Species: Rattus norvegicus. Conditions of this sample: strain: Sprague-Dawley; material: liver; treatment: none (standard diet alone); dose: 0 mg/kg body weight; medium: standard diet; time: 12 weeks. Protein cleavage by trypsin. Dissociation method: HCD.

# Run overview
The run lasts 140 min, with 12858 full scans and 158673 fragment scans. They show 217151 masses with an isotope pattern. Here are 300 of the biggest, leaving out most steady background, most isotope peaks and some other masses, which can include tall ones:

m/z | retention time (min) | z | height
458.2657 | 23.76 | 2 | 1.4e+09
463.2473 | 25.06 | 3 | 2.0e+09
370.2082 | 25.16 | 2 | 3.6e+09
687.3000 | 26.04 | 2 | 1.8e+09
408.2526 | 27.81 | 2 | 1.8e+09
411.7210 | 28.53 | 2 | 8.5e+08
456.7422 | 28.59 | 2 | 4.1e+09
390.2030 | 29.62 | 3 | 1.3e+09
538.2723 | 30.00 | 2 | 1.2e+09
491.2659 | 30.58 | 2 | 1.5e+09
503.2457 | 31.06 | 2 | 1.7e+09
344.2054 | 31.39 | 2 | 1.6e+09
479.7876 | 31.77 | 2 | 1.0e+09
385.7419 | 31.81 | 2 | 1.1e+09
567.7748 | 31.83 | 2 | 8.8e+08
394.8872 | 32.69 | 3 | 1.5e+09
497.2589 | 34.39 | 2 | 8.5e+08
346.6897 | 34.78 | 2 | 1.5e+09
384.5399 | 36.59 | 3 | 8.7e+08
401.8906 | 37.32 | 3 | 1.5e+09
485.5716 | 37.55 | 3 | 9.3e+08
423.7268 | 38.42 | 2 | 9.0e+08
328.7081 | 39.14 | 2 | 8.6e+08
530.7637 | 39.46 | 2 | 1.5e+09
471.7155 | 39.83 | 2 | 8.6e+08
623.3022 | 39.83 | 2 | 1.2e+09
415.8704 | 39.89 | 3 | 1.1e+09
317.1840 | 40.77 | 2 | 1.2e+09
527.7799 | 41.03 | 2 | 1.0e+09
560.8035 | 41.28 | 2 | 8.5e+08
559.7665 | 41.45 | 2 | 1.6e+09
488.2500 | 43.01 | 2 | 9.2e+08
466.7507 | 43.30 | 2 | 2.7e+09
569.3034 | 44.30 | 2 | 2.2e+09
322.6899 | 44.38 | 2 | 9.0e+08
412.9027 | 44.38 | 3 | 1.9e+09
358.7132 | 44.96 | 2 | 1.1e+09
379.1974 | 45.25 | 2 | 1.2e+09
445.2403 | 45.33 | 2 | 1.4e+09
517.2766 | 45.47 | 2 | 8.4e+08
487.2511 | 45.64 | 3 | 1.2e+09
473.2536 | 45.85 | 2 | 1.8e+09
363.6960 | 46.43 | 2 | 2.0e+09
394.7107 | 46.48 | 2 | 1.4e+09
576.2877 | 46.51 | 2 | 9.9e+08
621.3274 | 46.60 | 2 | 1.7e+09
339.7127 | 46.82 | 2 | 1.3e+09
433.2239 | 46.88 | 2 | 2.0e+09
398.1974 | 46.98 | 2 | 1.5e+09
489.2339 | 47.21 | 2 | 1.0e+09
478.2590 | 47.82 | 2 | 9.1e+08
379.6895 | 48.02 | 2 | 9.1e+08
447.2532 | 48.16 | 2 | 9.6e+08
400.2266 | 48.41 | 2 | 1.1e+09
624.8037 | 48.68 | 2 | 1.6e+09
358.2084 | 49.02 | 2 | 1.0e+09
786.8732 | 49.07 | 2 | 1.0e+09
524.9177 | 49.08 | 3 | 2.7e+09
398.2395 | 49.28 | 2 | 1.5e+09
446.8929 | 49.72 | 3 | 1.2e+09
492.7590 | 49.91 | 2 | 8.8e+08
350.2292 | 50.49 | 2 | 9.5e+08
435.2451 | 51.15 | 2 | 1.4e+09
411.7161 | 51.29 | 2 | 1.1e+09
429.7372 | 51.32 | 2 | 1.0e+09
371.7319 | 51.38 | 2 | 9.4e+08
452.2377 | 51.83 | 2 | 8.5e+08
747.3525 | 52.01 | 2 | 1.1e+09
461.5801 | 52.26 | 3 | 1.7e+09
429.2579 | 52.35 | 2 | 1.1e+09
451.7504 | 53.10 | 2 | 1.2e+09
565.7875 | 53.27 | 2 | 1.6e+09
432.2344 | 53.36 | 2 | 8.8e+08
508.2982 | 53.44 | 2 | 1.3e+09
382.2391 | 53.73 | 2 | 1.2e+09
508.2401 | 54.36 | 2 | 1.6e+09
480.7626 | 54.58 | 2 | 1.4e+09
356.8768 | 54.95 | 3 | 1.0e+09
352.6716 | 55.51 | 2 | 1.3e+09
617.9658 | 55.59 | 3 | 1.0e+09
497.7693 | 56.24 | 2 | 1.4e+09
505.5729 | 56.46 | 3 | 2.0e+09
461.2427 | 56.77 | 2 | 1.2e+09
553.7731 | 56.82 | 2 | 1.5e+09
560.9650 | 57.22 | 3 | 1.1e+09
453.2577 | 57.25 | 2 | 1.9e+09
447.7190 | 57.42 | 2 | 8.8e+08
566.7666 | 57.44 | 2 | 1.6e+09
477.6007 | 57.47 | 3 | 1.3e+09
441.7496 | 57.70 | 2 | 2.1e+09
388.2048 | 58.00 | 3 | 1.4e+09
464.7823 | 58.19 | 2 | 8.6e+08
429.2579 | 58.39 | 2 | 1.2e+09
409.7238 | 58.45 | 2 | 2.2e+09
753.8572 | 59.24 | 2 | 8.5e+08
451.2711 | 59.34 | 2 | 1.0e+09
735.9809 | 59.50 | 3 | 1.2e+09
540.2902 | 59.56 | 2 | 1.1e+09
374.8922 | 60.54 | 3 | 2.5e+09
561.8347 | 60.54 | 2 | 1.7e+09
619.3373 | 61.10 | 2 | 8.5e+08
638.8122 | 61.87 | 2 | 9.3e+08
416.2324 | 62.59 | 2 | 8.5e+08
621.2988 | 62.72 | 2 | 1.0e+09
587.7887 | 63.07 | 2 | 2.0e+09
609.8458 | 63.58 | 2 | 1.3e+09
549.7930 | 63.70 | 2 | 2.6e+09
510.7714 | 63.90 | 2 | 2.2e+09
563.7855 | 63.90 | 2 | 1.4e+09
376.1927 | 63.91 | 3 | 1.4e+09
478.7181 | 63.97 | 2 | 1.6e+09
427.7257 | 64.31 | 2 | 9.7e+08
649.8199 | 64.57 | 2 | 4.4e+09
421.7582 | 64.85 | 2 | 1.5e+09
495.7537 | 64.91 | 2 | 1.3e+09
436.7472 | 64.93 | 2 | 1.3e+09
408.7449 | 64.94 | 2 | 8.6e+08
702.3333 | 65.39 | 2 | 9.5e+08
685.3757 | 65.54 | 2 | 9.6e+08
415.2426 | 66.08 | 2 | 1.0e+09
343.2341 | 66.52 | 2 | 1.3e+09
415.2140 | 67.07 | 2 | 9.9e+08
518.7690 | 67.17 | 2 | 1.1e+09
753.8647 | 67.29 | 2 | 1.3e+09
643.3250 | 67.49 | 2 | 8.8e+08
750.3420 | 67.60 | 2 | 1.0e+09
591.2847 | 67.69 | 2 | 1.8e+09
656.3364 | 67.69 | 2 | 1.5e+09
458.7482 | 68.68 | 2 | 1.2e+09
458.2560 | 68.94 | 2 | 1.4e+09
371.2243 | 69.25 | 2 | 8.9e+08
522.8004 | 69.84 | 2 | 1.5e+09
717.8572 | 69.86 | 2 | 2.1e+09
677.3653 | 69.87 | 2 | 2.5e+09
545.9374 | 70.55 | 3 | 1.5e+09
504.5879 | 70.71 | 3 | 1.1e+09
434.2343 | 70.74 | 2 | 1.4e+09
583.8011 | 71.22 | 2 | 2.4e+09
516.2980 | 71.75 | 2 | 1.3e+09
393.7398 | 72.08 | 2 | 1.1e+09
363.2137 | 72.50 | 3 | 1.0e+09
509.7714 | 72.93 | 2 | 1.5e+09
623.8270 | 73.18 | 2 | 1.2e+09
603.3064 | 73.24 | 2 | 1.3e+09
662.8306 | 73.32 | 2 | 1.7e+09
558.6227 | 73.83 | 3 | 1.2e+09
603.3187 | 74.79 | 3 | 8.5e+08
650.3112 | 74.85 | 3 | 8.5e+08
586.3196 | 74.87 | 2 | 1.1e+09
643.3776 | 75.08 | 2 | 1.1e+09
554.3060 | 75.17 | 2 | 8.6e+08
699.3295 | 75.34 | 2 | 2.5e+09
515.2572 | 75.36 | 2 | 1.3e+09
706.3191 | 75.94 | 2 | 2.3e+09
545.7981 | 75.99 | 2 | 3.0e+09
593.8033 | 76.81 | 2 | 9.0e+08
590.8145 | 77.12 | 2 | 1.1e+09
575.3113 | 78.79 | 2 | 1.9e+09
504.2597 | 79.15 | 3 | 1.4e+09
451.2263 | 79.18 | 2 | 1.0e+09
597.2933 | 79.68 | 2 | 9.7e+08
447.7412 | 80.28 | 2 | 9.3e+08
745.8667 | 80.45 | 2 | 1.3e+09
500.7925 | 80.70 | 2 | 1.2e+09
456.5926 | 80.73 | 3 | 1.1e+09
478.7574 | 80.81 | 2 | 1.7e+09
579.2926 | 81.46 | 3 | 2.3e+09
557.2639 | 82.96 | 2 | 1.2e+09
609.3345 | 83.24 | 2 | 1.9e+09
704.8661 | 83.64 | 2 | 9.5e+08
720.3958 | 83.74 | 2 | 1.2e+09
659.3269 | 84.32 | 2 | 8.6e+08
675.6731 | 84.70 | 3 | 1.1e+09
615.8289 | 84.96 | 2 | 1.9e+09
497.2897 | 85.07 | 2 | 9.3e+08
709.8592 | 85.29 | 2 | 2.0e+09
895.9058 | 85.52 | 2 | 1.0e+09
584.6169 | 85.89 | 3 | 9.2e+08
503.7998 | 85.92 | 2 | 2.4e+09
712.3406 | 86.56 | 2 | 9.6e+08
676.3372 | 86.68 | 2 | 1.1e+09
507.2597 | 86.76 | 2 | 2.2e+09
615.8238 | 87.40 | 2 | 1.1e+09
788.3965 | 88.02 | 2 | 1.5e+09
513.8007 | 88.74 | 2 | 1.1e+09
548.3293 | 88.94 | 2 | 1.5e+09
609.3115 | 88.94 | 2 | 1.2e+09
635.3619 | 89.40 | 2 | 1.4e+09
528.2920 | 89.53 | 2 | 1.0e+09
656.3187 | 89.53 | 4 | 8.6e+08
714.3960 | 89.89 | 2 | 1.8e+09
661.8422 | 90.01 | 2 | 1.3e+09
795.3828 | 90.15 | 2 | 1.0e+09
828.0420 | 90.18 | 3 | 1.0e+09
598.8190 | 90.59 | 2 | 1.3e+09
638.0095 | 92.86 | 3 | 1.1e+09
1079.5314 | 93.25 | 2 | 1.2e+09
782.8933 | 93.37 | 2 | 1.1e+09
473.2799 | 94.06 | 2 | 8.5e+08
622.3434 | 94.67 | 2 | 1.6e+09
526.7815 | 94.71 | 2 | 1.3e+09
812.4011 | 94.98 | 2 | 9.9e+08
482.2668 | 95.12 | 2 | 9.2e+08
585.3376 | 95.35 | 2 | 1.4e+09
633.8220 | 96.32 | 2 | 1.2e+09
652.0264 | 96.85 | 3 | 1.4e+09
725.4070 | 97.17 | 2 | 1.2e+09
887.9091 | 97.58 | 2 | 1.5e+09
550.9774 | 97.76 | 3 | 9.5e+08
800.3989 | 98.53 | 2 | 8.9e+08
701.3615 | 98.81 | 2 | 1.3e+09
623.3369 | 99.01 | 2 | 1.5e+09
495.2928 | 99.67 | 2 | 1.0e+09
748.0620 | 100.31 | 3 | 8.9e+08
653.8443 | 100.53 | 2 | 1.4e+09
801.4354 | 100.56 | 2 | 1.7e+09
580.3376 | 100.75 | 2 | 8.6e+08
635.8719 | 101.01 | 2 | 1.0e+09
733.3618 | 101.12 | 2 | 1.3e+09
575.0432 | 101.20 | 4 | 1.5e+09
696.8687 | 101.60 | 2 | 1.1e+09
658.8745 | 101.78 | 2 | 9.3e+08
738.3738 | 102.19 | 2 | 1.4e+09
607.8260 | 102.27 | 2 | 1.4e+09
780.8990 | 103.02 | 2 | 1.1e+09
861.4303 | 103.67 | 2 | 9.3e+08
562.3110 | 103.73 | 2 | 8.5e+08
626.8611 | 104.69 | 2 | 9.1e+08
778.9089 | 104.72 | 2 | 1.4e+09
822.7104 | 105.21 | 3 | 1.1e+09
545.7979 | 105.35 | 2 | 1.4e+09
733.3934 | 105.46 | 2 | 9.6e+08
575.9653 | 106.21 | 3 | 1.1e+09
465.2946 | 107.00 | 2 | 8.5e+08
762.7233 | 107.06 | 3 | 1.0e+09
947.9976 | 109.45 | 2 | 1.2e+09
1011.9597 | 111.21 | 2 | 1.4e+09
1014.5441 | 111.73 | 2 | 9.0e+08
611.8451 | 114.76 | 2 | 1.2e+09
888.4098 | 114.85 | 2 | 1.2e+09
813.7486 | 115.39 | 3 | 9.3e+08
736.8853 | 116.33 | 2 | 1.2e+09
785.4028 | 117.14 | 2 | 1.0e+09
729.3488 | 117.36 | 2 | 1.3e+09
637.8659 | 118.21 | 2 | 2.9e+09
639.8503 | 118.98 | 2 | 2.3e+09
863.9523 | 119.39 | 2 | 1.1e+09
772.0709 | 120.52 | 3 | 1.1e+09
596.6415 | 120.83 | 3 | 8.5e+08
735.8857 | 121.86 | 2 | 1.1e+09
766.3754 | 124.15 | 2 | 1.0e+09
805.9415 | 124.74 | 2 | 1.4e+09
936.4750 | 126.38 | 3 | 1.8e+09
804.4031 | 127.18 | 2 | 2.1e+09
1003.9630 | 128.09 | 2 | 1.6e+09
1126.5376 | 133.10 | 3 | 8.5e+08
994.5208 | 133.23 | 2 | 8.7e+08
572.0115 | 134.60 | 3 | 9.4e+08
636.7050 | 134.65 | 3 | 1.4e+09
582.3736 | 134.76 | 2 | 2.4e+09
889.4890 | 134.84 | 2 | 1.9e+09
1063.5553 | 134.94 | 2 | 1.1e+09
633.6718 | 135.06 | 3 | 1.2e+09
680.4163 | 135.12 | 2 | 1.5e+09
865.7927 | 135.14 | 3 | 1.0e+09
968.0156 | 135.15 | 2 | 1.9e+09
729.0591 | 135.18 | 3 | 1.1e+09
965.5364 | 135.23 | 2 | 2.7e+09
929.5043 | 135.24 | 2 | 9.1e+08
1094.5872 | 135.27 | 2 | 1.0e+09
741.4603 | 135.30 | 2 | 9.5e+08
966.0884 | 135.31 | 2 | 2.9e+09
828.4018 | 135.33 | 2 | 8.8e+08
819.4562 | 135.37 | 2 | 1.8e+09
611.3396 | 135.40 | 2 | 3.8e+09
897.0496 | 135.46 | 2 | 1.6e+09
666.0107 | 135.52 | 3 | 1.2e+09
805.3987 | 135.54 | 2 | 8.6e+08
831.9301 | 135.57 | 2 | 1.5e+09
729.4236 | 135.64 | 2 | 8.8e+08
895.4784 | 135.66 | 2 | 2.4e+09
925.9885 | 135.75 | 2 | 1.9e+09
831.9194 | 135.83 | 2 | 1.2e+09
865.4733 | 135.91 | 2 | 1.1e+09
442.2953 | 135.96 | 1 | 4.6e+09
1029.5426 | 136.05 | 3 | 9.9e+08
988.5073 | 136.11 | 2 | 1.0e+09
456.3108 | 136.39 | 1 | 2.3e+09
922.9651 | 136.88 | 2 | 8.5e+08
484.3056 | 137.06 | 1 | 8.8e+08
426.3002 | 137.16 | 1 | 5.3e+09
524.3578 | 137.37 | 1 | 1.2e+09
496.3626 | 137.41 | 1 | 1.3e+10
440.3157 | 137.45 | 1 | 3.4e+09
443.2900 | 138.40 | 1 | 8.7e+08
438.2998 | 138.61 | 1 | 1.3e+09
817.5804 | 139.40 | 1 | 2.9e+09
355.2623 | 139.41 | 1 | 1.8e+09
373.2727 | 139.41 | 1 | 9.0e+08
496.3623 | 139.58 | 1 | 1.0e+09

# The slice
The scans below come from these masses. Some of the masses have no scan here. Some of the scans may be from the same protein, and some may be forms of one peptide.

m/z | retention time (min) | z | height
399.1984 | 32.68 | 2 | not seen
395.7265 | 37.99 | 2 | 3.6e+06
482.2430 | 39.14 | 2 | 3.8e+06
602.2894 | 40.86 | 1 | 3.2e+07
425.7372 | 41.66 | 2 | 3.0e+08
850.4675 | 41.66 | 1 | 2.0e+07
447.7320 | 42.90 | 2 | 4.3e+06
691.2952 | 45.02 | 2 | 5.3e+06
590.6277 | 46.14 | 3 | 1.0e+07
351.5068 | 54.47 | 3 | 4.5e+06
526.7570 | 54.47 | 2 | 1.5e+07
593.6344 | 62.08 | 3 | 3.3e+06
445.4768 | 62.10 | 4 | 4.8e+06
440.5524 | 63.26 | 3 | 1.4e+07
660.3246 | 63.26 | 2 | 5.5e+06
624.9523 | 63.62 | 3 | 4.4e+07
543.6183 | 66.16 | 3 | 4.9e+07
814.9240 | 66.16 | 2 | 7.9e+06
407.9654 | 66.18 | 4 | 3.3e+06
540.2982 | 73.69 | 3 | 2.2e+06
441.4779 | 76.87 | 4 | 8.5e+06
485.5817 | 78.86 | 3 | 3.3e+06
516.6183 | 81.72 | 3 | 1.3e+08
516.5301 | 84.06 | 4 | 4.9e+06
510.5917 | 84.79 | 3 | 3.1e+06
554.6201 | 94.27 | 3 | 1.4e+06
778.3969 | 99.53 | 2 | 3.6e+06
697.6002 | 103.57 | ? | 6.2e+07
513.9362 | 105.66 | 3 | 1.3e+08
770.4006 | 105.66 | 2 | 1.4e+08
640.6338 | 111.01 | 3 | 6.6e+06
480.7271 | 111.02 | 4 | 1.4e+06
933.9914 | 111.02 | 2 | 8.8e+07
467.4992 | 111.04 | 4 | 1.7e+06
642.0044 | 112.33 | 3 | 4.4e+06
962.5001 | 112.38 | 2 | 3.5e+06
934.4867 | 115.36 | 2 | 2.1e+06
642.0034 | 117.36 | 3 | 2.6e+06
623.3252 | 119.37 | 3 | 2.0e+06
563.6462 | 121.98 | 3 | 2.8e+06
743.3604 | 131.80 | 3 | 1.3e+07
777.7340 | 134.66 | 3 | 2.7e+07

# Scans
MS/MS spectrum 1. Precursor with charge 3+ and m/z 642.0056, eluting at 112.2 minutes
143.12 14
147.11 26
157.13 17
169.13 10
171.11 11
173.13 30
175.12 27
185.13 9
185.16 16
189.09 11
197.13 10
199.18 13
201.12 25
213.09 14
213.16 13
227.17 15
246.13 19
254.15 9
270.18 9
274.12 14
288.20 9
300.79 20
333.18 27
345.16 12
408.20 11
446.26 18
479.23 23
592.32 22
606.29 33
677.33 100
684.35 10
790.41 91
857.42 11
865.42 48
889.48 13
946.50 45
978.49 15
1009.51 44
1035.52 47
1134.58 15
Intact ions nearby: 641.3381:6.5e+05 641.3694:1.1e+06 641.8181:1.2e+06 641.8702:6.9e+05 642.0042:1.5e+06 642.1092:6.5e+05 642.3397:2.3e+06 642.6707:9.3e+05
Possible identities: {"VNH[Carbamidomethyl]ALSEGLGVIAC[Carbamidomethyl]IGEK": "tentative", "[Carbamidomethyl]-VNHALSEGLGVIAC[Carbamidomethyl]IGEK": "doubtful"}
The peaks do not settle the modification site.
Source protein: Triosephosphate isomerase (Tpi1, P48500), if the peptide is right
Labelled peaks for the leading candidate: {"y1": 147.11, "y3": 333.18, "y4": 446.26, "y5": 606.29, "y6": 677.33, "y7": 790.41, "y8": 889.48, "y9": 946.50, "b3": 408.20, "b4": 479.23, "b5": 592.32, "b8": 865.42, "b9": 978.49, "b10": 1035.52, "b11": 1134.58, "int(GL-CO)": 143.12, "int(AL-CO)": 157.13, "int(GL)": 171.11, "int(LS-CO)": 173.13, "int(AL)": 185.13, "int(VI-CO)": 185.16, "int(LS)": 201.12, "int(VI)": 213.16, "int(C[Carbamidomethyl]I-CO)": 246.13, "int(LGV)": 270.18, "int(C[Carbamidomethyl]I)": 274.12, "int(IAC[Carbamidomethyl])": 345.16}

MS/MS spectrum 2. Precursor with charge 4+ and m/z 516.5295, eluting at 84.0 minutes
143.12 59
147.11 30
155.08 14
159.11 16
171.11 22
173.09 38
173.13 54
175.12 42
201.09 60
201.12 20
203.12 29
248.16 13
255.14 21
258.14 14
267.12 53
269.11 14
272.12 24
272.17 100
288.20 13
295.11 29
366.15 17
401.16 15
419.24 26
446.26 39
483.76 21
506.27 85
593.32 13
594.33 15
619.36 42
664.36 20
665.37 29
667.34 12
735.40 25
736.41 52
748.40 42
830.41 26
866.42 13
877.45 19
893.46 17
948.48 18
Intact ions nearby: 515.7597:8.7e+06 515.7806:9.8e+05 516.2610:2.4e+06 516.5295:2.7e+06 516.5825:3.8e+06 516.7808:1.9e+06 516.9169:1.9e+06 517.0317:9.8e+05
Possible identities: {"VSGLVDKVDVGKDQEFTVK": "tentative"}
Source protein: Filamin A (Flna, A0A8I5ZV49), if the peptide is right
Labelled peaks: {"y1": 147.11, "y7": 866.42, "a2": 159.11}
Likely also present: AEAEAQAEELSFPR [z=3] - y1 175.12, b2 201.09, b3 272.12, y2 272.17, b4 401.16, y3 419.24, y4 506.27, y5 619.36, y6 748.40, y7 877.45, y8 948.48

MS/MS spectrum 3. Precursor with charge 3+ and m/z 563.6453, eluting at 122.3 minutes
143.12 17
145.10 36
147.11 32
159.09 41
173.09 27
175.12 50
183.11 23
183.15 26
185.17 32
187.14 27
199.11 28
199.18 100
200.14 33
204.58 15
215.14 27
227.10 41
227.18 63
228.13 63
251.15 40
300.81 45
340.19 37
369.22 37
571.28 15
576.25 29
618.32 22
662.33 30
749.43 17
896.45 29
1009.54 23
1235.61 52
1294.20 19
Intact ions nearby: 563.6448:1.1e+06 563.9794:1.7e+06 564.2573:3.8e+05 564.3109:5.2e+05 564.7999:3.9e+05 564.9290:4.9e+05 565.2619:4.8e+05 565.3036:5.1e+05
Possible identities: {"ILNLPELIDDSKYR": "fairly confident"}
Source protein: Succinyl-CoA:glutarate CoA-transferase (Sugct, Q68FU4)
Labelled peaks: {"y1": 175.12, "y7": 896.45, "y8": 1009.54, "y10²⁺": 618.32, "b2": 227.18, "a2": 199.18, "int(LPE)": 340.19}

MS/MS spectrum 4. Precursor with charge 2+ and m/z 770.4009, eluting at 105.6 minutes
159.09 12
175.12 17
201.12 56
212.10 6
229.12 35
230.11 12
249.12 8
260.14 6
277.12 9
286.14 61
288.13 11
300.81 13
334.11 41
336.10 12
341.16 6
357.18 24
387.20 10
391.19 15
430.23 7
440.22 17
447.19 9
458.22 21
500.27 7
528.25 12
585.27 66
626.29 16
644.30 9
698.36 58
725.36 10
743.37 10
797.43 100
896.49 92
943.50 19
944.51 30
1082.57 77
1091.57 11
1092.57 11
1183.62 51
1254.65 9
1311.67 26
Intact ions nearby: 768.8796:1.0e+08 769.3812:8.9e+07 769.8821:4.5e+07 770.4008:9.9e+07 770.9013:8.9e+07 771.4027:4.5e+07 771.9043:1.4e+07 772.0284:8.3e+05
Possible identities: {"DLGATWVVLGHSER": "confident"}
Source protein: Triosephosphate isomerase (Tpi1, P48500)
Labelled peaks: {"y1": 175.12, "y3": 391.19, "y4": 528.25, "y5": 585.27, "y6": 698.36, "y7": 797.43, "y8": 896.49, "y9": 1082.57, "y10": 1183.62, "y11": 1254.65, "y12": 1311.67, "b2": 229.12, "b3": 286.14, "b4": 357.18, "b5": 458.22, "b6": 644.30, "b7": 743.37, "b5-H2O": 440.22, "b6-H2O": 626.29, "b7-H2O": 725.36, "a2": 201.12, "a5": 430.23, "int(GAT-H2O)": 212.10, "int(GAT)": 230.11, "int(TW-CO)": 260.14, "int(TW)": 288.13, "int(TWV)": 387.20, "immonium W": 159.09}

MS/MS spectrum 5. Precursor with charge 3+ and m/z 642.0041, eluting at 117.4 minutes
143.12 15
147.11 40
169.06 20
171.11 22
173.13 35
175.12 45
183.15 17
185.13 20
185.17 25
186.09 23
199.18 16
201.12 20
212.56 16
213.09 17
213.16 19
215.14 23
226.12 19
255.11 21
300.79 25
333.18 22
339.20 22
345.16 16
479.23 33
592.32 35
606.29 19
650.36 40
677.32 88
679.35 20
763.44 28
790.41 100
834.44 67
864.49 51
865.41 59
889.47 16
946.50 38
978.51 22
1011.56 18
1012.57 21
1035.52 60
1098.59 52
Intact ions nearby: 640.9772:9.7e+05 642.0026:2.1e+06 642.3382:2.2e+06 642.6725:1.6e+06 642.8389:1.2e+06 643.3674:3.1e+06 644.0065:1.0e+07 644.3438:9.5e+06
Possible identities: {"VNH[Carbamidomethyl]ALSEGLGVIAC[Carbamidomethyl]IGEK": "leaning", "[Carbamidomethyl]-VNHALSEGLGVIAC[Carbamidomethyl]IGEK": "doubtful"}
The peaks do not settle the modification site.
Source protein: Triosephosphate isomerase (Tpi1, P48500), if the peptide is right
Labelled peaks for the leading candidate: {"y1": 147.11, "y3": 333.18, "y5": 606.29, "y6": 677.32, "y7": 790.41, "y8": 889.47, "y9": 946.50, "b4": 479.23, "b5": 592.32, "b6": 679.35, "b8": 865.41, "b9": 978.51, "b10": 1035.52, "y11-H2O": 1098.59, "int(GL-CO)": 143.12, "int(GL)": 171.11, "int(LS-CO)": 173.13, "int(AL)": 185.13, "int(VI-CO)": 185.17, "int(LS)": 201.12, "int(VI)": 213.16, "int(IAC[Carbamidomethyl])": 345.16}

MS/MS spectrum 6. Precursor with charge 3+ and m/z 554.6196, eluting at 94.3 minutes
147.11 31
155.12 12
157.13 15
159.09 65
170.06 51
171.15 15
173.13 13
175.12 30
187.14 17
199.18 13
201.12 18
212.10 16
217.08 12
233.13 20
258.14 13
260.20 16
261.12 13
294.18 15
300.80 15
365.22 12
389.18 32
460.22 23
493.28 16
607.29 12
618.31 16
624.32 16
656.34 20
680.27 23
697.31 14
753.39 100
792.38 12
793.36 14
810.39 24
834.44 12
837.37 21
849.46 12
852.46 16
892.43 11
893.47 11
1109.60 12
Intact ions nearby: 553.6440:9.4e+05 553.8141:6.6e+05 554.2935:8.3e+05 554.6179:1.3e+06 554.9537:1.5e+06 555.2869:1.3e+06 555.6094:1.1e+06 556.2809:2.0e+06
Possible identities: {"WGTAHGSIVPYQAFK": "confident"}
Source protein: Succinyl-CoA:glutarate CoA-transferase (Sugct, Q68FU4)
Labelled peaks: {"y1": 147.11, "y2": 294.18, "y3": 365.22, "y4": 493.28, "y5": 656.34, "y6": 753.39, "y7": 852.46, "y10": 1109.60, "b7": 697.31, "b8": 810.39, "b8-H2O": 792.38, "int(SI-CO)": 173.13, "int(SI)": 201.12, "int(PY-CO)": 233.13, "int(GSI)": 258.14, "int(PY)": 261.12, "int(PYQ)": 389.18, "int(PYQA)": 460.22, "int(PYQAF)": 607.29, "immonium W": 159.09}

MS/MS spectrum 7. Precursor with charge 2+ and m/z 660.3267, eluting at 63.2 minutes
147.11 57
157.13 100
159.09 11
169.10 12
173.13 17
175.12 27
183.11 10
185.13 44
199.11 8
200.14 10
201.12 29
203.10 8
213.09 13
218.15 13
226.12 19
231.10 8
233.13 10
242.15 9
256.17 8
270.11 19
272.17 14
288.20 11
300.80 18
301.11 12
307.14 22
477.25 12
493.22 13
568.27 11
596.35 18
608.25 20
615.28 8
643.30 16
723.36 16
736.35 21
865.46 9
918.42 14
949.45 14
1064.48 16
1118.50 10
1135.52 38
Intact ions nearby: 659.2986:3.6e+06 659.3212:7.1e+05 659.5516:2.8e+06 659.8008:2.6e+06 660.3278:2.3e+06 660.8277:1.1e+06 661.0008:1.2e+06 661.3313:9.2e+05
Possible identities: {"AIADNVKDWC[Carbamidomethyl]K": "confident"}
Source protein: Triosephosphate isomerase (Tpi1, P48500)
Labelled peaks: {"y1": 147.11, "y2": 307.14, "y3": 493.22, "y4": 608.25, "y5": 736.35, "y7": 949.45, "y8": 1064.48, "y9": 1135.52, "y9²⁺": 568.27, "b2": 185.13, "b3": 256.17, "y9-NH3": 1118.50, "a2": 157.13, "int(ADN)": 301.11, "immonium W": 159.09}

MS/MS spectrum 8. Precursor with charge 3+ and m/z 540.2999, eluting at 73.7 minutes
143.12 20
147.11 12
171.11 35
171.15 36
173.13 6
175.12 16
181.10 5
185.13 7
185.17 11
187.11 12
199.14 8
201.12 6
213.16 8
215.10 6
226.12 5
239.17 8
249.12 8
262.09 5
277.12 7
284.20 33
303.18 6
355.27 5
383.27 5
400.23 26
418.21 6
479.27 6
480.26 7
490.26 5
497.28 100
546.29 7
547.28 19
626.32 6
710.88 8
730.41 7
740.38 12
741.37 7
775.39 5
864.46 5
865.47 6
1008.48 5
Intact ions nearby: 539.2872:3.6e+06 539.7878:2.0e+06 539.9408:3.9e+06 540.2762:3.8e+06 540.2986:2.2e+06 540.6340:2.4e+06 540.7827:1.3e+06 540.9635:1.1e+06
Possible identities: {"VVFEQTK[Carbamidomethyl]AIADNVK": "doubtful"}
Source protein: Triosephosphate isomerase (Tpi1, P48500), if the peptide is right
Labelled peaks: {"y1": 147.11, "y5": 546.29, "y7": 730.41, "y12²⁺": 710.88, "b2": 199.14, "a2": 171.15}

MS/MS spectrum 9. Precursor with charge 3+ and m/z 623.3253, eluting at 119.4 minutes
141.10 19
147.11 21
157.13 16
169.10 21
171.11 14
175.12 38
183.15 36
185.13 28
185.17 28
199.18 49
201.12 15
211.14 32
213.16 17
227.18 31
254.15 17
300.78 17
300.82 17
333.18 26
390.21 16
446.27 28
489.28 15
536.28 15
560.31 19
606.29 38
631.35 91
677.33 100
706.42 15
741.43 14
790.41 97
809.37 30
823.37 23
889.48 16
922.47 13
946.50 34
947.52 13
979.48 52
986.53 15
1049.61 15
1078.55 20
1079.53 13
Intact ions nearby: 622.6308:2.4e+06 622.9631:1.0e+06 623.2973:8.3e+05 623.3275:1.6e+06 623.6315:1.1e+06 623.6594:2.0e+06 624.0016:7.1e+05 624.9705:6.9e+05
Possible identities: {"VN[Deamidated]HALSEGLGVIAC[Carbamidomethyl]IGEK": "fairly confident"}
Source protein: Triosephosphate isomerase (Tpi1, P48500)
Labelled peaks: {"y1": 147.11, "y3": 333.18, "y4": 446.27, "y5": 606.29, "y6": 677.33, "y7": 790.41, "y8": 889.48, "y9": 946.50, "b5": 536.28, "b8": 809.37, "b9": 922.47, "b10": 979.48, "b11": 1078.55, "int(AL-CO)": 157.13, "int(GL)": 171.11, "int(AL)": 185.13, "int(VI-CO)": 185.17, "int(LS)": 201.12, "int(VI)": 213.16}

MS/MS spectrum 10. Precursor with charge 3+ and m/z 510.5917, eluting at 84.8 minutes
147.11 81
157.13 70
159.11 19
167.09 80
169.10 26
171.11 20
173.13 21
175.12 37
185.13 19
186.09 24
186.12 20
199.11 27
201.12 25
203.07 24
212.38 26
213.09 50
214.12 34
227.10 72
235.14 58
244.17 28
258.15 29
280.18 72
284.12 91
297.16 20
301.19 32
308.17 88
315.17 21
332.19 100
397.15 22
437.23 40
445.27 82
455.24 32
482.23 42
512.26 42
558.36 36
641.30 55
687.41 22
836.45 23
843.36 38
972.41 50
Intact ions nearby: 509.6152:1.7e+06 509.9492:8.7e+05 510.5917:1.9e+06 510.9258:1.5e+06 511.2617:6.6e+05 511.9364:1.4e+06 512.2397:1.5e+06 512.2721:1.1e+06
Possible identities: {"[Carbamidomethyl]-HIFGESDELIGQK": "tentative", "H[Carbamidomethyl]IFGESDELIGQK": "doubtful"}
The peaks do not settle the modification site.
Source protein: Triosephosphate isomerase (Tpi1, P48500), if the peptide is right
Labelled peaks for the leading candidate: {"y1": 147.11, "y3": 332.19, "y4": 445.27, "y5": 558.36, "y6": 687.41, "b2": 308.17, "b3": 455.24, "b4": 512.26, "b5": 641.30, "b7": 843.36, "b8": 972.41, "y2-NH3": 258.15, "y3-NH3": 315.17, "b3-H2O": 437.23, "a1": 167.09, "a2": 280.18, "int(IG)": 171.11, "int(GQ)": 186.09, "int(SD)": 203.07}

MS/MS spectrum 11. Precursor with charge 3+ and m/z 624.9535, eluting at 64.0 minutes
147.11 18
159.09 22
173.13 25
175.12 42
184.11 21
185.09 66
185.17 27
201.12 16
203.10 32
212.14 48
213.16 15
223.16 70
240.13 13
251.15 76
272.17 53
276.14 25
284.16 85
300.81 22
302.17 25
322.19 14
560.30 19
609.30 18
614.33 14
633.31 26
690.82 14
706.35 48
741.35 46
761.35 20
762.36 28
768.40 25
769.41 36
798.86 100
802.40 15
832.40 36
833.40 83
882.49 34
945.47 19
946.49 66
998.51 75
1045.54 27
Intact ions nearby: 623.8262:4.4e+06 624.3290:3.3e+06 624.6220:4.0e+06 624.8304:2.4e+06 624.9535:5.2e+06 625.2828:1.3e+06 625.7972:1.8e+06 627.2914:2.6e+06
Possible identities: unassigned

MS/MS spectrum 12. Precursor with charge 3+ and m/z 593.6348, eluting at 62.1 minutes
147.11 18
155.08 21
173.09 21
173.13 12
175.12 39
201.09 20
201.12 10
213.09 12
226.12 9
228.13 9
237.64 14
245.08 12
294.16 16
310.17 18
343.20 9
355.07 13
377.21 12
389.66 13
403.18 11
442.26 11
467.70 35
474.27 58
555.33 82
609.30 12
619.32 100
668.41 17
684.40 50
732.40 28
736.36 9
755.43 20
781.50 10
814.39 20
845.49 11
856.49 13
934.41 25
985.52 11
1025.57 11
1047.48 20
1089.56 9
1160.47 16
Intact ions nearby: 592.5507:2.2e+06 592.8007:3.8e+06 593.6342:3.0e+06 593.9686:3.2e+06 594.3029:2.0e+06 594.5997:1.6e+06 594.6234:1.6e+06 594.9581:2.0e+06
Possible identities: {"VGHSTAHDEIIPM[Oxidation]SIR": "fairly confident"}
Source protein: Malectin (Mlec, Q5FVQ4)
Labelled peaks: {"y1": 175.12, "y5": 619.32, "y5²⁺": 310.17, "y6": 732.40, "y7": 845.49, "y9": 1089.56, "b3": 294.16, "b8²⁺": 403.18, "b9²⁺": 467.70, "b10": 1047.48, "y5-CH4SO": 555.33, "y6-CH4SO": 668.41, "y7-CH4SO": 781.50}

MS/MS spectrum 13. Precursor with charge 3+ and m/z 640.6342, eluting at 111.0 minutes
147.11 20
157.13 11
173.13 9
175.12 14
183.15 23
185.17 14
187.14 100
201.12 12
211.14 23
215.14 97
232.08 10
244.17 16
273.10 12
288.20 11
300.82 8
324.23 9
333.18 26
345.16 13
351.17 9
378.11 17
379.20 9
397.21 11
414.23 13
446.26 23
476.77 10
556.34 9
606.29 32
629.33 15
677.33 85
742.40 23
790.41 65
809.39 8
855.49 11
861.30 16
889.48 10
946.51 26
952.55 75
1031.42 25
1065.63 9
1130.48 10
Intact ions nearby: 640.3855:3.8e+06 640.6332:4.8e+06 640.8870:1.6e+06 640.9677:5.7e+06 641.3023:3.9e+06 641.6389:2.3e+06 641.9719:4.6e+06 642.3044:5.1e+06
Compared with scan 9, this peptide measures about 51.93 Da heavier. The peaks in common include that scan's y1, y3, y4, y5, y6, y7, y8 and y9. Moved by the same mass: scan 9's b8 to 861.30, b10 to 1031.42, b11 to 1130.48.
Possible identities: {"VNHALSEGLGVIAC[Carbamidomethyl]IGEK and an iron(III) ion in place of three protons (+52.911 Da), position not fixed by the fragments": "fairly confident"}
Source protein: Triosephosphate isomerase (Tpi1, P48500)
Labelled peaks: {"y1": 147.11, "y3": 333.18, "y4": 446.26, "y5": 606.29, "y6": 677.33, "y7": 790.41, "y8": 889.48, "y9": 946.51, "b3": 351.17, "b8": 861.30, "b10": 1031.42, "b11": 1130.48, "int(IAC[Carbamidomethyl])": 345.16}

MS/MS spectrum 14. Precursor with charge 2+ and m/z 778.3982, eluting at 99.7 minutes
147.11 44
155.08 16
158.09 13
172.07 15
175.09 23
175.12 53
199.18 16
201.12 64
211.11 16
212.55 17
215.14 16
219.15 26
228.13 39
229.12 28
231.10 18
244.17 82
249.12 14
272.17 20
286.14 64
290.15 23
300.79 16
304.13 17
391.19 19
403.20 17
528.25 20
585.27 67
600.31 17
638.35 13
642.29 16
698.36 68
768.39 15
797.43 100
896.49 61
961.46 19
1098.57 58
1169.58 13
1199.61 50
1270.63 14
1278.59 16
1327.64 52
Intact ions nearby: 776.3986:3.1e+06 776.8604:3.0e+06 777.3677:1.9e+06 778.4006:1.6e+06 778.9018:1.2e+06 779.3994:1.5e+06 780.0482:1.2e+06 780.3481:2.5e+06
Against scan 4, this peptide measures about 15.99 Da heavier. Recurring here: that scan's b3, y1, y3, y4, y5, y6, y7 and y8. Moved by the same mass: scan 4's y9 to 1098.57, y10 to 1199.61.
Possible identities: {"DLGATW[Oxidation]VVLGHSER": "fairly confident"}
Source protein: Triosephosphate isomerase (Tpi1, P48500)
Labelled peaks: {"y1": 175.12, "y3": 391.19, "y4": 528.25, "y5": 585.27, "y6": 698.36, "y7": 797.43, "y8": 896.49, "y9": 1098.57, "y10": 1199.61, "y10²⁺": 600.31, "b2": 229.12, "b3": 286.14, "y1-NH3": 158.09, "b2-H2O": 211.11, "b6-H2O": 642.29, "a2": 201.12, "int(TW[Oxidation])": 304.13, "int(TW[Oxidation]V)": 403.20}

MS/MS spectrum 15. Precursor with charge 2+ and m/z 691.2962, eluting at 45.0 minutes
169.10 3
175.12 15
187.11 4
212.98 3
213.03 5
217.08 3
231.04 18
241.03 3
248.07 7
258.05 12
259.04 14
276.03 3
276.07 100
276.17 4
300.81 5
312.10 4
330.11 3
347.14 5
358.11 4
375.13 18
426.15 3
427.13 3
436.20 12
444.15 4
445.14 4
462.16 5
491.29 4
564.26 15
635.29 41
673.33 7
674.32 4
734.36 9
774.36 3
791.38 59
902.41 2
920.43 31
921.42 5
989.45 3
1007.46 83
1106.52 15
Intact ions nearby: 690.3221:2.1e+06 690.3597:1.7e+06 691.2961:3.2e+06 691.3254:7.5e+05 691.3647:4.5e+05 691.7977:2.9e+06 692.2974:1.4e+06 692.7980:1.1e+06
Possible identities: {"C[Carbamidomethyl]N[Deamidated]VSEGVAQC[Carbamidomethyl]TR": "confident"}
Source protein: Triosephosphate isomerase (Tpi1, P48500)
Labelled peaks: {"y1": 175.12, "y2": 276.17, "y3": 436.20, "y4": 564.26, "y5": 635.29, "y6": 734.36, "y7": 791.38, "y8": 920.43, "y9": 1007.46, "y10": 1106.52, "b2": 276.07, "b3": 375.13, "b4": 462.16, "y7-NH3": 774.36, "y8-H2O": 902.41, "y9-H2O": 989.45, "b2-H2O": 258.05, "b2-NH3": 259.04, "b3-NH3": 358.11, "b4-H2O": 444.15, "b4-NH3": 445.14, "a2": 248.07, "a3": 347.14, "int(VS-H2O)": 169.10, "int(VS)": 187.11, "int(SE)": 217.08}

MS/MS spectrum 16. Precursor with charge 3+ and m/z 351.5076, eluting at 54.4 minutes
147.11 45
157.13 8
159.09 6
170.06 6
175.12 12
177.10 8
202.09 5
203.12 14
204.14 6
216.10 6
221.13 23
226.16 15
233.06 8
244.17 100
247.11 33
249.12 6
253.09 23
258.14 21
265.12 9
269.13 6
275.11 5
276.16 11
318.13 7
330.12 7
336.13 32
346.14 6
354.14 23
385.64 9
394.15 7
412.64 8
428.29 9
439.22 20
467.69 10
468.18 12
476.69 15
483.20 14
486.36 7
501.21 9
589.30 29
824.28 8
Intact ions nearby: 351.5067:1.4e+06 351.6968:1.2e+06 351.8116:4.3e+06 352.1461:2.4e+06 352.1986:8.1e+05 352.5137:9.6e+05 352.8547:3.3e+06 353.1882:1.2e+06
Possible identities: {"DHTFLYEK": "confident"}
Source protein: Similar to HSPC288 (Predicted), isoform CRA_b (Erg28, A6JE40)
Labelled peaks: {"y1": 147.11, "y2": 276.16, "y3": 439.22, "b2": 253.09, "b3": 354.14, "b4": 501.21, "y2-H2O": 258.14, "b3-H2O": 336.13, "b4-H2O": 483.20}

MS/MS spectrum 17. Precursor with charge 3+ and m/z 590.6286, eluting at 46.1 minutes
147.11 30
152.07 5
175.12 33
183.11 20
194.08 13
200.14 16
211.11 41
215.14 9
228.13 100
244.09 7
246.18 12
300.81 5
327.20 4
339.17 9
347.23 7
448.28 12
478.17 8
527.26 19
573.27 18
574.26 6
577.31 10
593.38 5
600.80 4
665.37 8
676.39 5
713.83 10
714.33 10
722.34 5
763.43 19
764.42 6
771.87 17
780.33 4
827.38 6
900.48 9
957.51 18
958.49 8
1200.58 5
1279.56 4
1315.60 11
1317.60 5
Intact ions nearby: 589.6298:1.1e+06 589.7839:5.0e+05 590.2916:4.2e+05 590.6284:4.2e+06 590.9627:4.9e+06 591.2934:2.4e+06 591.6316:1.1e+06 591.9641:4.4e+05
Possible identities: {"VQVQDNEGHSVETTVK": "confident"}
Source protein: Filamin A (Flna, A0A8I5ZV49)
Labelled peaks: {"y1": 147.11, "y2": 246.18, "y3": 347.23, "y4": 448.28, "y5": 577.31, "y6": 676.39, "y7": 763.43, "y8": 900.48, "y9": 957.51, "y11": 1200.58, "y11²⁺": 600.80, "y12": 1315.60, "y13²⁺": 722.34, "y14²⁺": 771.87, "b2": 228.13, "b3": 327.20, "y13-NH3²⁺": 713.83, "y15-NH3²⁺": 827.38, "b2-NH3": 211.11, "a2": 200.14, "int(QD)": 244.09}

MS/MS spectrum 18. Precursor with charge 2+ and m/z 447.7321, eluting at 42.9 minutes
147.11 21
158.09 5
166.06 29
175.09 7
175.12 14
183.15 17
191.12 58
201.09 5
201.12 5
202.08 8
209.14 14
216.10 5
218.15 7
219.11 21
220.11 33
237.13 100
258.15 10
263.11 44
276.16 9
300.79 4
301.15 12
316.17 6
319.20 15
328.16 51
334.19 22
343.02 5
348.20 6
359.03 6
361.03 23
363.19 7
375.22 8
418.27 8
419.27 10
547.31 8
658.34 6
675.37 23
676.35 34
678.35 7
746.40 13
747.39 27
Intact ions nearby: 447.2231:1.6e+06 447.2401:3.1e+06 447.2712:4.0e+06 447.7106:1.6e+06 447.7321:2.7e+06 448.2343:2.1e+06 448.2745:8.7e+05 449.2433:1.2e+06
Possible identities: {"FAEEVTAK": "confident"}
Source protein: Succinyl-CoA:glutarate CoA-transferase (Sugct, Q68FU4)
Labelled peaks: {"y1": 147.11, "y2": 218.15, "y3": 319.20, "y4": 418.27, "y5": 547.31, "y6": 676.35, "y7": 747.39, "b2": 219.11, "y2-NH3": 201.12, "y6-H2O": 658.34, "a2": 191.12}

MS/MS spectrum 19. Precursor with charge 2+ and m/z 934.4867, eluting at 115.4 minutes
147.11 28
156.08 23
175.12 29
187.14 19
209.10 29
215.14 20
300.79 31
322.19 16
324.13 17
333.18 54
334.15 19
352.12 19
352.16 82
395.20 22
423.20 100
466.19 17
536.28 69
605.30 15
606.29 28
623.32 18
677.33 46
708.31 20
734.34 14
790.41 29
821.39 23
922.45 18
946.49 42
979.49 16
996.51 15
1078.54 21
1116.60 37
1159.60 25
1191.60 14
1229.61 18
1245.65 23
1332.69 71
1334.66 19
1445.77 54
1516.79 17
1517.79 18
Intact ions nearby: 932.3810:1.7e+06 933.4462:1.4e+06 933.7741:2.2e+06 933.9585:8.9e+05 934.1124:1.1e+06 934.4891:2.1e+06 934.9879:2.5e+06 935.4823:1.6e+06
The same neutral mass as scan 9, in a different charge state, but 4 min earlier. Shared peaks include scan 9's b10, b11, y1, y3, y5, y6, y7 and y9.
Possible identities: {"VN[Deamidated]HALSEGLGVIAC[Carbamidomethyl]IGEK": "fairly confident"}
Source protein: Triosephosphate isomerase (Tpi1, P48500)
Labelled peaks: {"y1": 147.11, "y3": 333.18, "y5": 606.29, "y6": 677.33, "y7": 790.41, "y9": 946.49, "y11": 1116.60, "y12": 1245.65, "y13": 1332.69, "y14": 1445.77, "y15": 1516.79, "b3": 352.16, "b4": 423.20, "b5": 536.28, "b6": 623.32, "b9": 922.45, "b10": 979.49, "b11": 1078.54, "b3-H2O": 334.15, "b6-H2O": 605.30, "b7-H2O": 734.34, "b15-H2O": 1517.79, "a4": 395.20, "int(HA)": 209.10, "int(HAL)": 322.19, "int(N[Deamidated]HA)": 324.13}

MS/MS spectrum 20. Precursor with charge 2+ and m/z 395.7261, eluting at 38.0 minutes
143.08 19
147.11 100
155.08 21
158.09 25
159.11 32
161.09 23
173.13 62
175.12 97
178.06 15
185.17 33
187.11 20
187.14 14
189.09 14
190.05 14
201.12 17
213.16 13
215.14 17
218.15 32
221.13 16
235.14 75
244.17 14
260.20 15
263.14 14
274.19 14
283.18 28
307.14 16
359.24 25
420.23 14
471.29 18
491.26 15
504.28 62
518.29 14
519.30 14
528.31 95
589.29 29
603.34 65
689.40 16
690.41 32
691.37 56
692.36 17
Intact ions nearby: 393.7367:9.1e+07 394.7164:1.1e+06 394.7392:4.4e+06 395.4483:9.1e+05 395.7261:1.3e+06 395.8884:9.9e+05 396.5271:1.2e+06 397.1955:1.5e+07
Possible identities: {"VYGPGVAK": "fairly confident"}
Source protein: Filamin A (Flna, A0A8I5ZV49)
Labelled peaks: {"y1": 147.11, "y2": 218.15, "y5": 471.29, "y6": 528.31, "y7": 691.37, "b2": 263.14, "y2-NH3": 201.12, "a2": 235.14}

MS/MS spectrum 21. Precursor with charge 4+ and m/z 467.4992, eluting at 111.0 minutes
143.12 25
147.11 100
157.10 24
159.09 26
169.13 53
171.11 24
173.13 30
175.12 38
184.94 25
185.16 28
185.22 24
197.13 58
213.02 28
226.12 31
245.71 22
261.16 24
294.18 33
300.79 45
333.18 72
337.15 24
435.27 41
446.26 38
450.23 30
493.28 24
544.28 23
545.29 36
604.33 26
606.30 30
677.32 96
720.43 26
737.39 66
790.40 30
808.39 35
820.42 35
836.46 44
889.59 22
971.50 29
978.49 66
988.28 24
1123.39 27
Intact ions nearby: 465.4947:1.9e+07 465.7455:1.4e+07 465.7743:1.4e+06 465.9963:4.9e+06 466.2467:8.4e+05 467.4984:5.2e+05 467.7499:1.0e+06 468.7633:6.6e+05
Relative to scan 9, the neutral mass is about 0.99 Da lighter. The peaks in common include scan 9's y1, y3, y4, y5, y6 and y7. Shifted by that mass: scan 9's b8 to 808.39, b10 to 978.49.
Possible identities: {"VNHALSEGLGVIAC[Carbamidomethyl]IGEK": "fairly confident"}
Source protein: Triosephosphate isomerase (Tpi1, P48500)
Labelled peaks: {"y1": 147.11, "y3": 333.18, "y4": 446.26, "y5": 606.30, "y6": 677.32, "y7": 790.40, "b8": 808.39, "b10": 978.49, "b6-H2O": 604.33}

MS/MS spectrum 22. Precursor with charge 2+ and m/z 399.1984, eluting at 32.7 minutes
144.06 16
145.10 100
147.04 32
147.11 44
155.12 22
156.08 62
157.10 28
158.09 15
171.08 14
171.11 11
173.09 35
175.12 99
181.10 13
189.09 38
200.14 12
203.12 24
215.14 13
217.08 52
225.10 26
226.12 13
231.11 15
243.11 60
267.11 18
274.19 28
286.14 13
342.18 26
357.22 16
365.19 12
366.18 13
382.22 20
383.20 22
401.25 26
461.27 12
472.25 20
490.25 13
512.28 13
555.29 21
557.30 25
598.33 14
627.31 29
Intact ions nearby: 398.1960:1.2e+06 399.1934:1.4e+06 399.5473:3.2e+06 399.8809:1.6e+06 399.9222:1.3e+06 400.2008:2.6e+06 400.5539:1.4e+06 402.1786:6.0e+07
Possible identities: {"NQVHGDK": "leaning"}
Source protein: Guanine nucleotide-binding protein subunit alpha-13 (Gna13, Q6Q7Y5), if the peptide is right
Labelled peaks: {"y1": 147.11, "y5": 555.29, "b2": 243.11, "b3": 342.18, "b2-H2O": 225.10, "b4-H2O²⁺": 231.11}

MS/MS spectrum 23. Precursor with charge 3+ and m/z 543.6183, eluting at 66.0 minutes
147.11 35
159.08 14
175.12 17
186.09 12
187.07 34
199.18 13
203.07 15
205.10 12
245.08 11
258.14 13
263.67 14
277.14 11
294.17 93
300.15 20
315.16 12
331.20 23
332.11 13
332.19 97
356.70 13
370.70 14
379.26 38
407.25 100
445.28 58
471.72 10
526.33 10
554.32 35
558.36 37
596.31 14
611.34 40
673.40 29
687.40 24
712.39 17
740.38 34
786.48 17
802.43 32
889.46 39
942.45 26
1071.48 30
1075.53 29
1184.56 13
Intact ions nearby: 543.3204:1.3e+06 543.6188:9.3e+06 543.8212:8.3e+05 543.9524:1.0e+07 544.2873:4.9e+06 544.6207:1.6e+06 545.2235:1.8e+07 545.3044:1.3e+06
Possible identities: {"RHIFGESDELIGQK": "confident"}
Source protein: Triosephosphate isomerase (Tpi1, P48500)
Labelled peaks: {"y1": 147.11, "y3": 332.19, "y4": 445.28, "y5": 558.36, "y6": 687.40, "y7": 802.43, "y8": 889.46, "y10": 1075.53, "b2": 294.17, "b3": 407.25, "b4": 554.32, "b5": 611.34, "b6": 740.38, "b6²⁺": 370.70, "b8": 942.45, "b8²⁺": 471.72, "b9": 1071.48, "b10": 1184.56, "y2-NH3": 258.14, "y3-NH3": 315.16, "b2-NH3": 277.14, "a3": 379.26, "a4": 526.33, "a6": 712.39, "int(GE-CO)": 159.08, "int(GQ)": 186.09, "int(GE)": 187.07, "int(SD)": 203.07, "int(FG)": 205.10, "int(DE)": 245.08}

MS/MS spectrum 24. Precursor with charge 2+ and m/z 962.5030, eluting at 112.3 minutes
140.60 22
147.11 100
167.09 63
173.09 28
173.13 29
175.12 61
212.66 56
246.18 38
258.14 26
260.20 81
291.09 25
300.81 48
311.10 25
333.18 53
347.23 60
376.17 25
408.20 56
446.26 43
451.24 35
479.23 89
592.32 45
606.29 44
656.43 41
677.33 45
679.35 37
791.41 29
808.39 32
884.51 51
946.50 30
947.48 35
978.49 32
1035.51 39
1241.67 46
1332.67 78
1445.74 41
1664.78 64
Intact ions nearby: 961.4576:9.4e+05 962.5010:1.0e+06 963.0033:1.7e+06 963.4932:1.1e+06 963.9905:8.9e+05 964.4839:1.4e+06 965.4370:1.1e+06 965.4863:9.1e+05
Possible identities: {"VNH[Carbamidomethyl]ALSEGLGVIAC[Carbamidomethyl]IGEK": "tentative", "[Carbamidomethyl]-VNHALSEGLGVIAC[Carbamidomethyl]IGEK": "doubtful"}
The peaks do not settle the modification site.
Source protein: Triosephosphate isomerase (Tpi1, P48500), if the peptide is right
Labelled peaks for the leading candidate: {"y1": 147.11, "y3": 333.18, "y4": 446.26, "y5": 606.29, "y6": 677.33, "y9": 946.50, "y13": 1332.67, "b3": 408.20, "b4": 479.23, "b5": 592.32, "b6": 679.35, "b7": 808.39, "b9": 978.49, "b10": 1035.51, "y2-H2O": 258.14, "a4": 451.24}

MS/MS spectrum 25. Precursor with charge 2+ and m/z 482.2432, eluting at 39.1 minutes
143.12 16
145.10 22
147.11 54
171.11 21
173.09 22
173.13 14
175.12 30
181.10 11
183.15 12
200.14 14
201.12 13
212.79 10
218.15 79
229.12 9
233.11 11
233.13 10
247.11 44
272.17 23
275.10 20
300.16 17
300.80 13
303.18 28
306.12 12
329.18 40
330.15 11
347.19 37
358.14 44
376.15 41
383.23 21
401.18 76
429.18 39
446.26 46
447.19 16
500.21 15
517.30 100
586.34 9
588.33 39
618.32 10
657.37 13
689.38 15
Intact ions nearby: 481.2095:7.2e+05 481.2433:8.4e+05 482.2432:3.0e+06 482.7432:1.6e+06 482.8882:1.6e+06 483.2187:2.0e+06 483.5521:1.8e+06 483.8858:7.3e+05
Possible identities: {"[Glu->pyro-Glu]-EYTAAVEAK": "leaning"}
Source protein: Prohibitin-2 (Phb2, Q5XIH7), if the peptide is right
Labelled peaks: {"y1": 147.11, "y2": 218.15, "y3": 347.19, "y4": 446.26, "y5": 517.30, "y6": 588.33, "y7": 689.38, "b2": 275.10, "b3": 376.15, "b4": 447.19, "y2-H2O": 200.14, "y2-NH3": 201.12, "y3-H2O": 329.18, "b3-H2O": 358.14, "b4-H2O": 429.18, "b5-H2O": 500.21, "a2": 247.11, "int(AV-CO)": 143.12, "int(TA-CO)": 145.10, "int(AV)": 171.11, "int(TA)": 173.09, "int(VE)": 229.12, "int(AVE)": 300.16}

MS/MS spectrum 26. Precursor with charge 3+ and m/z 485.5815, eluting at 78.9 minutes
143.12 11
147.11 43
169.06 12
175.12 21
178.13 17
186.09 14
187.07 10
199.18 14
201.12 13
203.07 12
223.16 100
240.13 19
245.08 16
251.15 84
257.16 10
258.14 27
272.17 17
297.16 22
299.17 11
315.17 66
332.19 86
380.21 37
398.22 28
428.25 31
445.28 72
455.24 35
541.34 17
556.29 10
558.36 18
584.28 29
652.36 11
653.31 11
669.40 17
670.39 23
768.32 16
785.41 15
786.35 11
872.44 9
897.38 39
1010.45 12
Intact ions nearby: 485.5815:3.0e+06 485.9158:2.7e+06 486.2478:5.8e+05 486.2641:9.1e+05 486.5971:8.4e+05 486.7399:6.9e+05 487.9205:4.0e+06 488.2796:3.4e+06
Against scan 23, the neutral mass is about 174.11 Da lighter. The peaks in common include that scan's y1, y3, y4 and y5. Moved by the same mass: that scan's b9 to 897.38 (b8 here), b10 to 1010.45 (b9 here).
Possible identities: {"HIFGESDE[Dehydrated]LIGQK": "tentative", "HIFGESD[Dehydrated]ELIGQK": "doubtful", "HIFGES[Dehydrated]DELIGQK": "doubtful"}
The peaks do not settle the modification site.
Source protein: Triosephosphate isomerase (Tpi1, P48500)
Labelled peaks for the leading candidate: {"y1": 147.11, "y3": 332.19, "y4": 445.28, "y5": 558.36, "y6": 669.40, "b2": 251.15, "b3": 398.22, "b4": 455.24, "b5": 584.28, "b7": 786.35, "b8": 897.38, "b9": 1010.45, "y2-H2O": 257.16, "y2-NH3": 258.14, "y3-NH3": 315.17, "y4-NH3": 428.25, "y5-NH3": 541.34, "y6-NH3": 652.36, "b3-H2O": 380.21, "b6-H2O": 653.31, "b7-H2O": 768.32, "a2": 223.16, "a5": 556.29, "int(GE-H2O)": 169.06, "int(GQ)": 186.09, "int(GE)": 187.07, "int(SD)": 203.07, "int(IGQ)": 299.17}

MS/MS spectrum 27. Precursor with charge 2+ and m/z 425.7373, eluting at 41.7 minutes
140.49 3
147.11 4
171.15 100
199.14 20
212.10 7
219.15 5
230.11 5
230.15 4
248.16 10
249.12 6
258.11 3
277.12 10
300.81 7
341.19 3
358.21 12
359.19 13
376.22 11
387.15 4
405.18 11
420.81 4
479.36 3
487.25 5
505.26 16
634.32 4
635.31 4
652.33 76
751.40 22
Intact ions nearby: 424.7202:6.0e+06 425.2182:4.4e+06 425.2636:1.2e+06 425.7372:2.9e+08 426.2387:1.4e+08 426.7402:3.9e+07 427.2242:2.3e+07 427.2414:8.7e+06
Possible identities: {"VVFEQTK": "confident"}
Source protein: Triosephosphate isomerase (Tpi1, P48500)
Labelled peaks: {"y1": 147.11, "y2": 248.16, "y3": 376.22, "y4": 505.26, "y5": 652.33, "y6": 751.40, "b2": 199.14, "y2-H2O": 230.15, "y3-H2O": 358.21, "y3-NH3": 359.19, "y4-H2O": 487.25, "y5-H2O": 634.32, "a2": 171.15, "int(QT-H2O)": 212.10, "int(QT)": 230.11, "int(FE-CO)": 249.12, "int(EQ)": 258.11, "int(FE)": 277.12, "int(FEQ)": 405.18}

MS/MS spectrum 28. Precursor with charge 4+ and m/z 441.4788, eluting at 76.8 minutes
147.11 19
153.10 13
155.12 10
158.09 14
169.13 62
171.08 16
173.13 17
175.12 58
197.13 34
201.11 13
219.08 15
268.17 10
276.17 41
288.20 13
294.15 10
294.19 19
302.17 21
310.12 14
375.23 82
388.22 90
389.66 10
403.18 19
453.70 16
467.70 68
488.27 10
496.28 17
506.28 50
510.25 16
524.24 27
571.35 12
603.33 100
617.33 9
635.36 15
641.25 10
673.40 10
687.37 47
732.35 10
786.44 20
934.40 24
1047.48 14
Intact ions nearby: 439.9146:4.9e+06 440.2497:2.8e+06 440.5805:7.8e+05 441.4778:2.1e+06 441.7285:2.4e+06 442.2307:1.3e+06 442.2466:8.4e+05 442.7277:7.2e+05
Compared with scan 12, this peptide measures about 16.00 Da lighter. The peaks in common include scan 12's b3, b8²⁺, b9²⁺, b10 and y1. Shifted by that mass, divided by the ion's charge: that scan's y5 to 603.33, y5²⁺ to 302.17.
Possible identities: {"VGHSTAHDEIIPMSIR": "confident"}
Source protein: Malectin (Mlec, Q5FVQ4)
Labelled peaks: {"y1": 175.12, "y2": 288.20, "y3": 375.23, "y4": 506.28, "y5": 603.33, "y5²⁺": 302.17, "b3": 294.15, "b8²⁺": 403.18, "b9": 934.40, "b9²⁺": 467.70, "b10": 1047.48, "b10²⁺": 524.24, "y1-NH3": 158.09, "int(MS)": 219.08}

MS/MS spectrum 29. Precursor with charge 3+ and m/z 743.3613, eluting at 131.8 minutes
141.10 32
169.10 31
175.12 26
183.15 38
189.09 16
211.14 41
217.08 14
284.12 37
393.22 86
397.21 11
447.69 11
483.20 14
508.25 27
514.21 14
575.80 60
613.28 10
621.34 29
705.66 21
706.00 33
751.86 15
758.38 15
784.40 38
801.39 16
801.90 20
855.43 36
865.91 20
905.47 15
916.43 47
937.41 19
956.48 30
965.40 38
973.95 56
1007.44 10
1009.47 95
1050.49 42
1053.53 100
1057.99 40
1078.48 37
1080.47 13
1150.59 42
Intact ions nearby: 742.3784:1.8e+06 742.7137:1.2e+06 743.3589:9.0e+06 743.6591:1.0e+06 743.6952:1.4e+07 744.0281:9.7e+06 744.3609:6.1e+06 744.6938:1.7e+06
Possible identities: unassigned

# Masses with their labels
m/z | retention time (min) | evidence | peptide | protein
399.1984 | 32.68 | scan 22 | NQVHGDK (uncertain) | Gna13, if the peptide is right
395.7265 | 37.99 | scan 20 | VYGPGVAK | Flna
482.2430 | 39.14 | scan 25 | [Glu->pyro-Glu]-EYTAAVEAK (uncertain) | Phb2, if the peptide is right
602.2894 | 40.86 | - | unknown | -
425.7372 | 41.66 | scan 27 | VVFEQTK | Tpi1
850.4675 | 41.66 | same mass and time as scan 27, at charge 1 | VVFEQTK | Tpi1
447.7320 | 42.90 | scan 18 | FAEEVTAK | Sugct
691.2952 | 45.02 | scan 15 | C[Carbamidomethyl]N[Deamidated]VSEGVAQC[Carbamidomethyl]TR | Tpi1
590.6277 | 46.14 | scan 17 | VQVQDNEGHSVETTVK | Flna
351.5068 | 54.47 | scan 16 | DHTFLYEK | Erg28
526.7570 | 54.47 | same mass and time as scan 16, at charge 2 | DHTFLYEK | Erg28
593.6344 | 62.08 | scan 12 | VGHSTAHDEIIPM[Oxidation]SIR | Mlec
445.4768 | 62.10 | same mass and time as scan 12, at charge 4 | VGHSTAHDEIIPM[Oxidation]SIR | Mlec
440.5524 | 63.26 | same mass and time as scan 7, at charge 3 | AIADNVKDWC[Carbamidomethyl]K | Tpi1
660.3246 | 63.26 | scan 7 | AIADNVKDWC[Carbamidomethyl]K | Tpi1
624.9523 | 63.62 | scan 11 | unknown | -
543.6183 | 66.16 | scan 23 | RHIFGESDELIGQK | Tpi1
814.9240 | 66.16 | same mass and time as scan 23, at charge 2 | RHIFGESDELIGQK | Tpi1
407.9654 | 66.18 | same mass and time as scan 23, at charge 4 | RHIFGESDELIGQK | Tpi1
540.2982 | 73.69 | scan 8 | VVFEQTK[Carbamidomethyl]AIADNVK (only a guess) | Tpi1, if the peptide is right
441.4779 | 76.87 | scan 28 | VGHSTAHDEIIPMSIR | Mlec
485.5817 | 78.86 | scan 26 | HIFGESDE[Dehydrated]LIGQK (site uncertain) | Tpi1
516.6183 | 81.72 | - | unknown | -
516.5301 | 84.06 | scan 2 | VSGLVDKVDVGKDQEFTVK (uncertain) | Flna, if the peptide is right
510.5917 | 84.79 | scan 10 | [Carbamidomethyl]-HIFGESDELIGQK (only a guess) | Tpi1, if the peptide is right
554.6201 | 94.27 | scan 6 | WGTAHGSIVPYQAFK | Sugct
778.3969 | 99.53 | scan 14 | DLGATW[Oxidation]VVLGHSER | Tpi1
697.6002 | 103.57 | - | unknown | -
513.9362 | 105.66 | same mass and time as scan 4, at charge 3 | DLGATWVVLGHSER | Tpi1
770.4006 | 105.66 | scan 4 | DLGATWVVLGHSER | Tpi1
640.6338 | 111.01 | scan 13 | VNHALSEGLGVIAC[Carbamidomethyl]IGEK + an iron(III) ion in place of three protons (+52.911 Da) (site open) | Tpi1
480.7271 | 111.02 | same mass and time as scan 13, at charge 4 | VNHALSEGLGVIAC[Carbamidomethyl]IGEK, carrying an iron(III) ion in place of three protons (+52.911 Da) at an undetermined site | Tpi1
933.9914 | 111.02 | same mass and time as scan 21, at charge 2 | VNHALSEGLGVIAC[Carbamidomethyl]IGEK | Tpi1
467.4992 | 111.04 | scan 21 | VNHALSEGLGVIAC[Carbamidomethyl]IGEK | Tpi1
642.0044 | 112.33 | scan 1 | VNH[Carbamidomethyl]ALSEGLGVIAC[Carbamidomethyl]IGEK (uncertain) | Tpi1, if the peptide is right
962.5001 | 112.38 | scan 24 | VNH[Carbamidomethyl]ALSEGLGVIAC[Carbamidomethyl]IGEK (only a guess) | Tpi1, if the peptide is right
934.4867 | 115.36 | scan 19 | VN[Deamidated]HALSEGLGVIAC[Carbamidomethyl]IGEK | Tpi1
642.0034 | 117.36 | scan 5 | VNH[Carbamidomethyl]ALSEGLGVIAC[Carbamidomethyl]IGEK (uncertain) | Tpi1, if the peptide is right
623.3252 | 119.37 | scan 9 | VN[Deamidated]HALSEGLGVIAC[Carbamidomethyl]IGEK | Tpi1
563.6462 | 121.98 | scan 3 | ILNLPELIDDSKYR | Sugct
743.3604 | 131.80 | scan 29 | unknown | -
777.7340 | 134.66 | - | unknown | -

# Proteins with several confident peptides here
- Scans 3, 6 and 18: 3 peptides of Succinyl-CoA:glutarate CoA-transferase (Sugct, Q68FU4). These scans cover residues 259-273, 295-308 and 328-335 of its 436 residues.
- Scans 4, 7, 9, 13, 14, 15, 19, 21, 23, 26 and 27: 7 peptides of Triosephosphate isomerase (Tpi1, P48500). These scans cover residues 86-131, 143-160 and 195-206 of its 249 residues. Scans 1, 5, 8, 10 and 24 may belong here too.
- Scans 17 and 20: 2 peptides of Filamin A (Flna, A0A8I5ZV49). These scans cover residues 709-724 and 774-781 of its 2647 residues. Scan 2 may belong here too.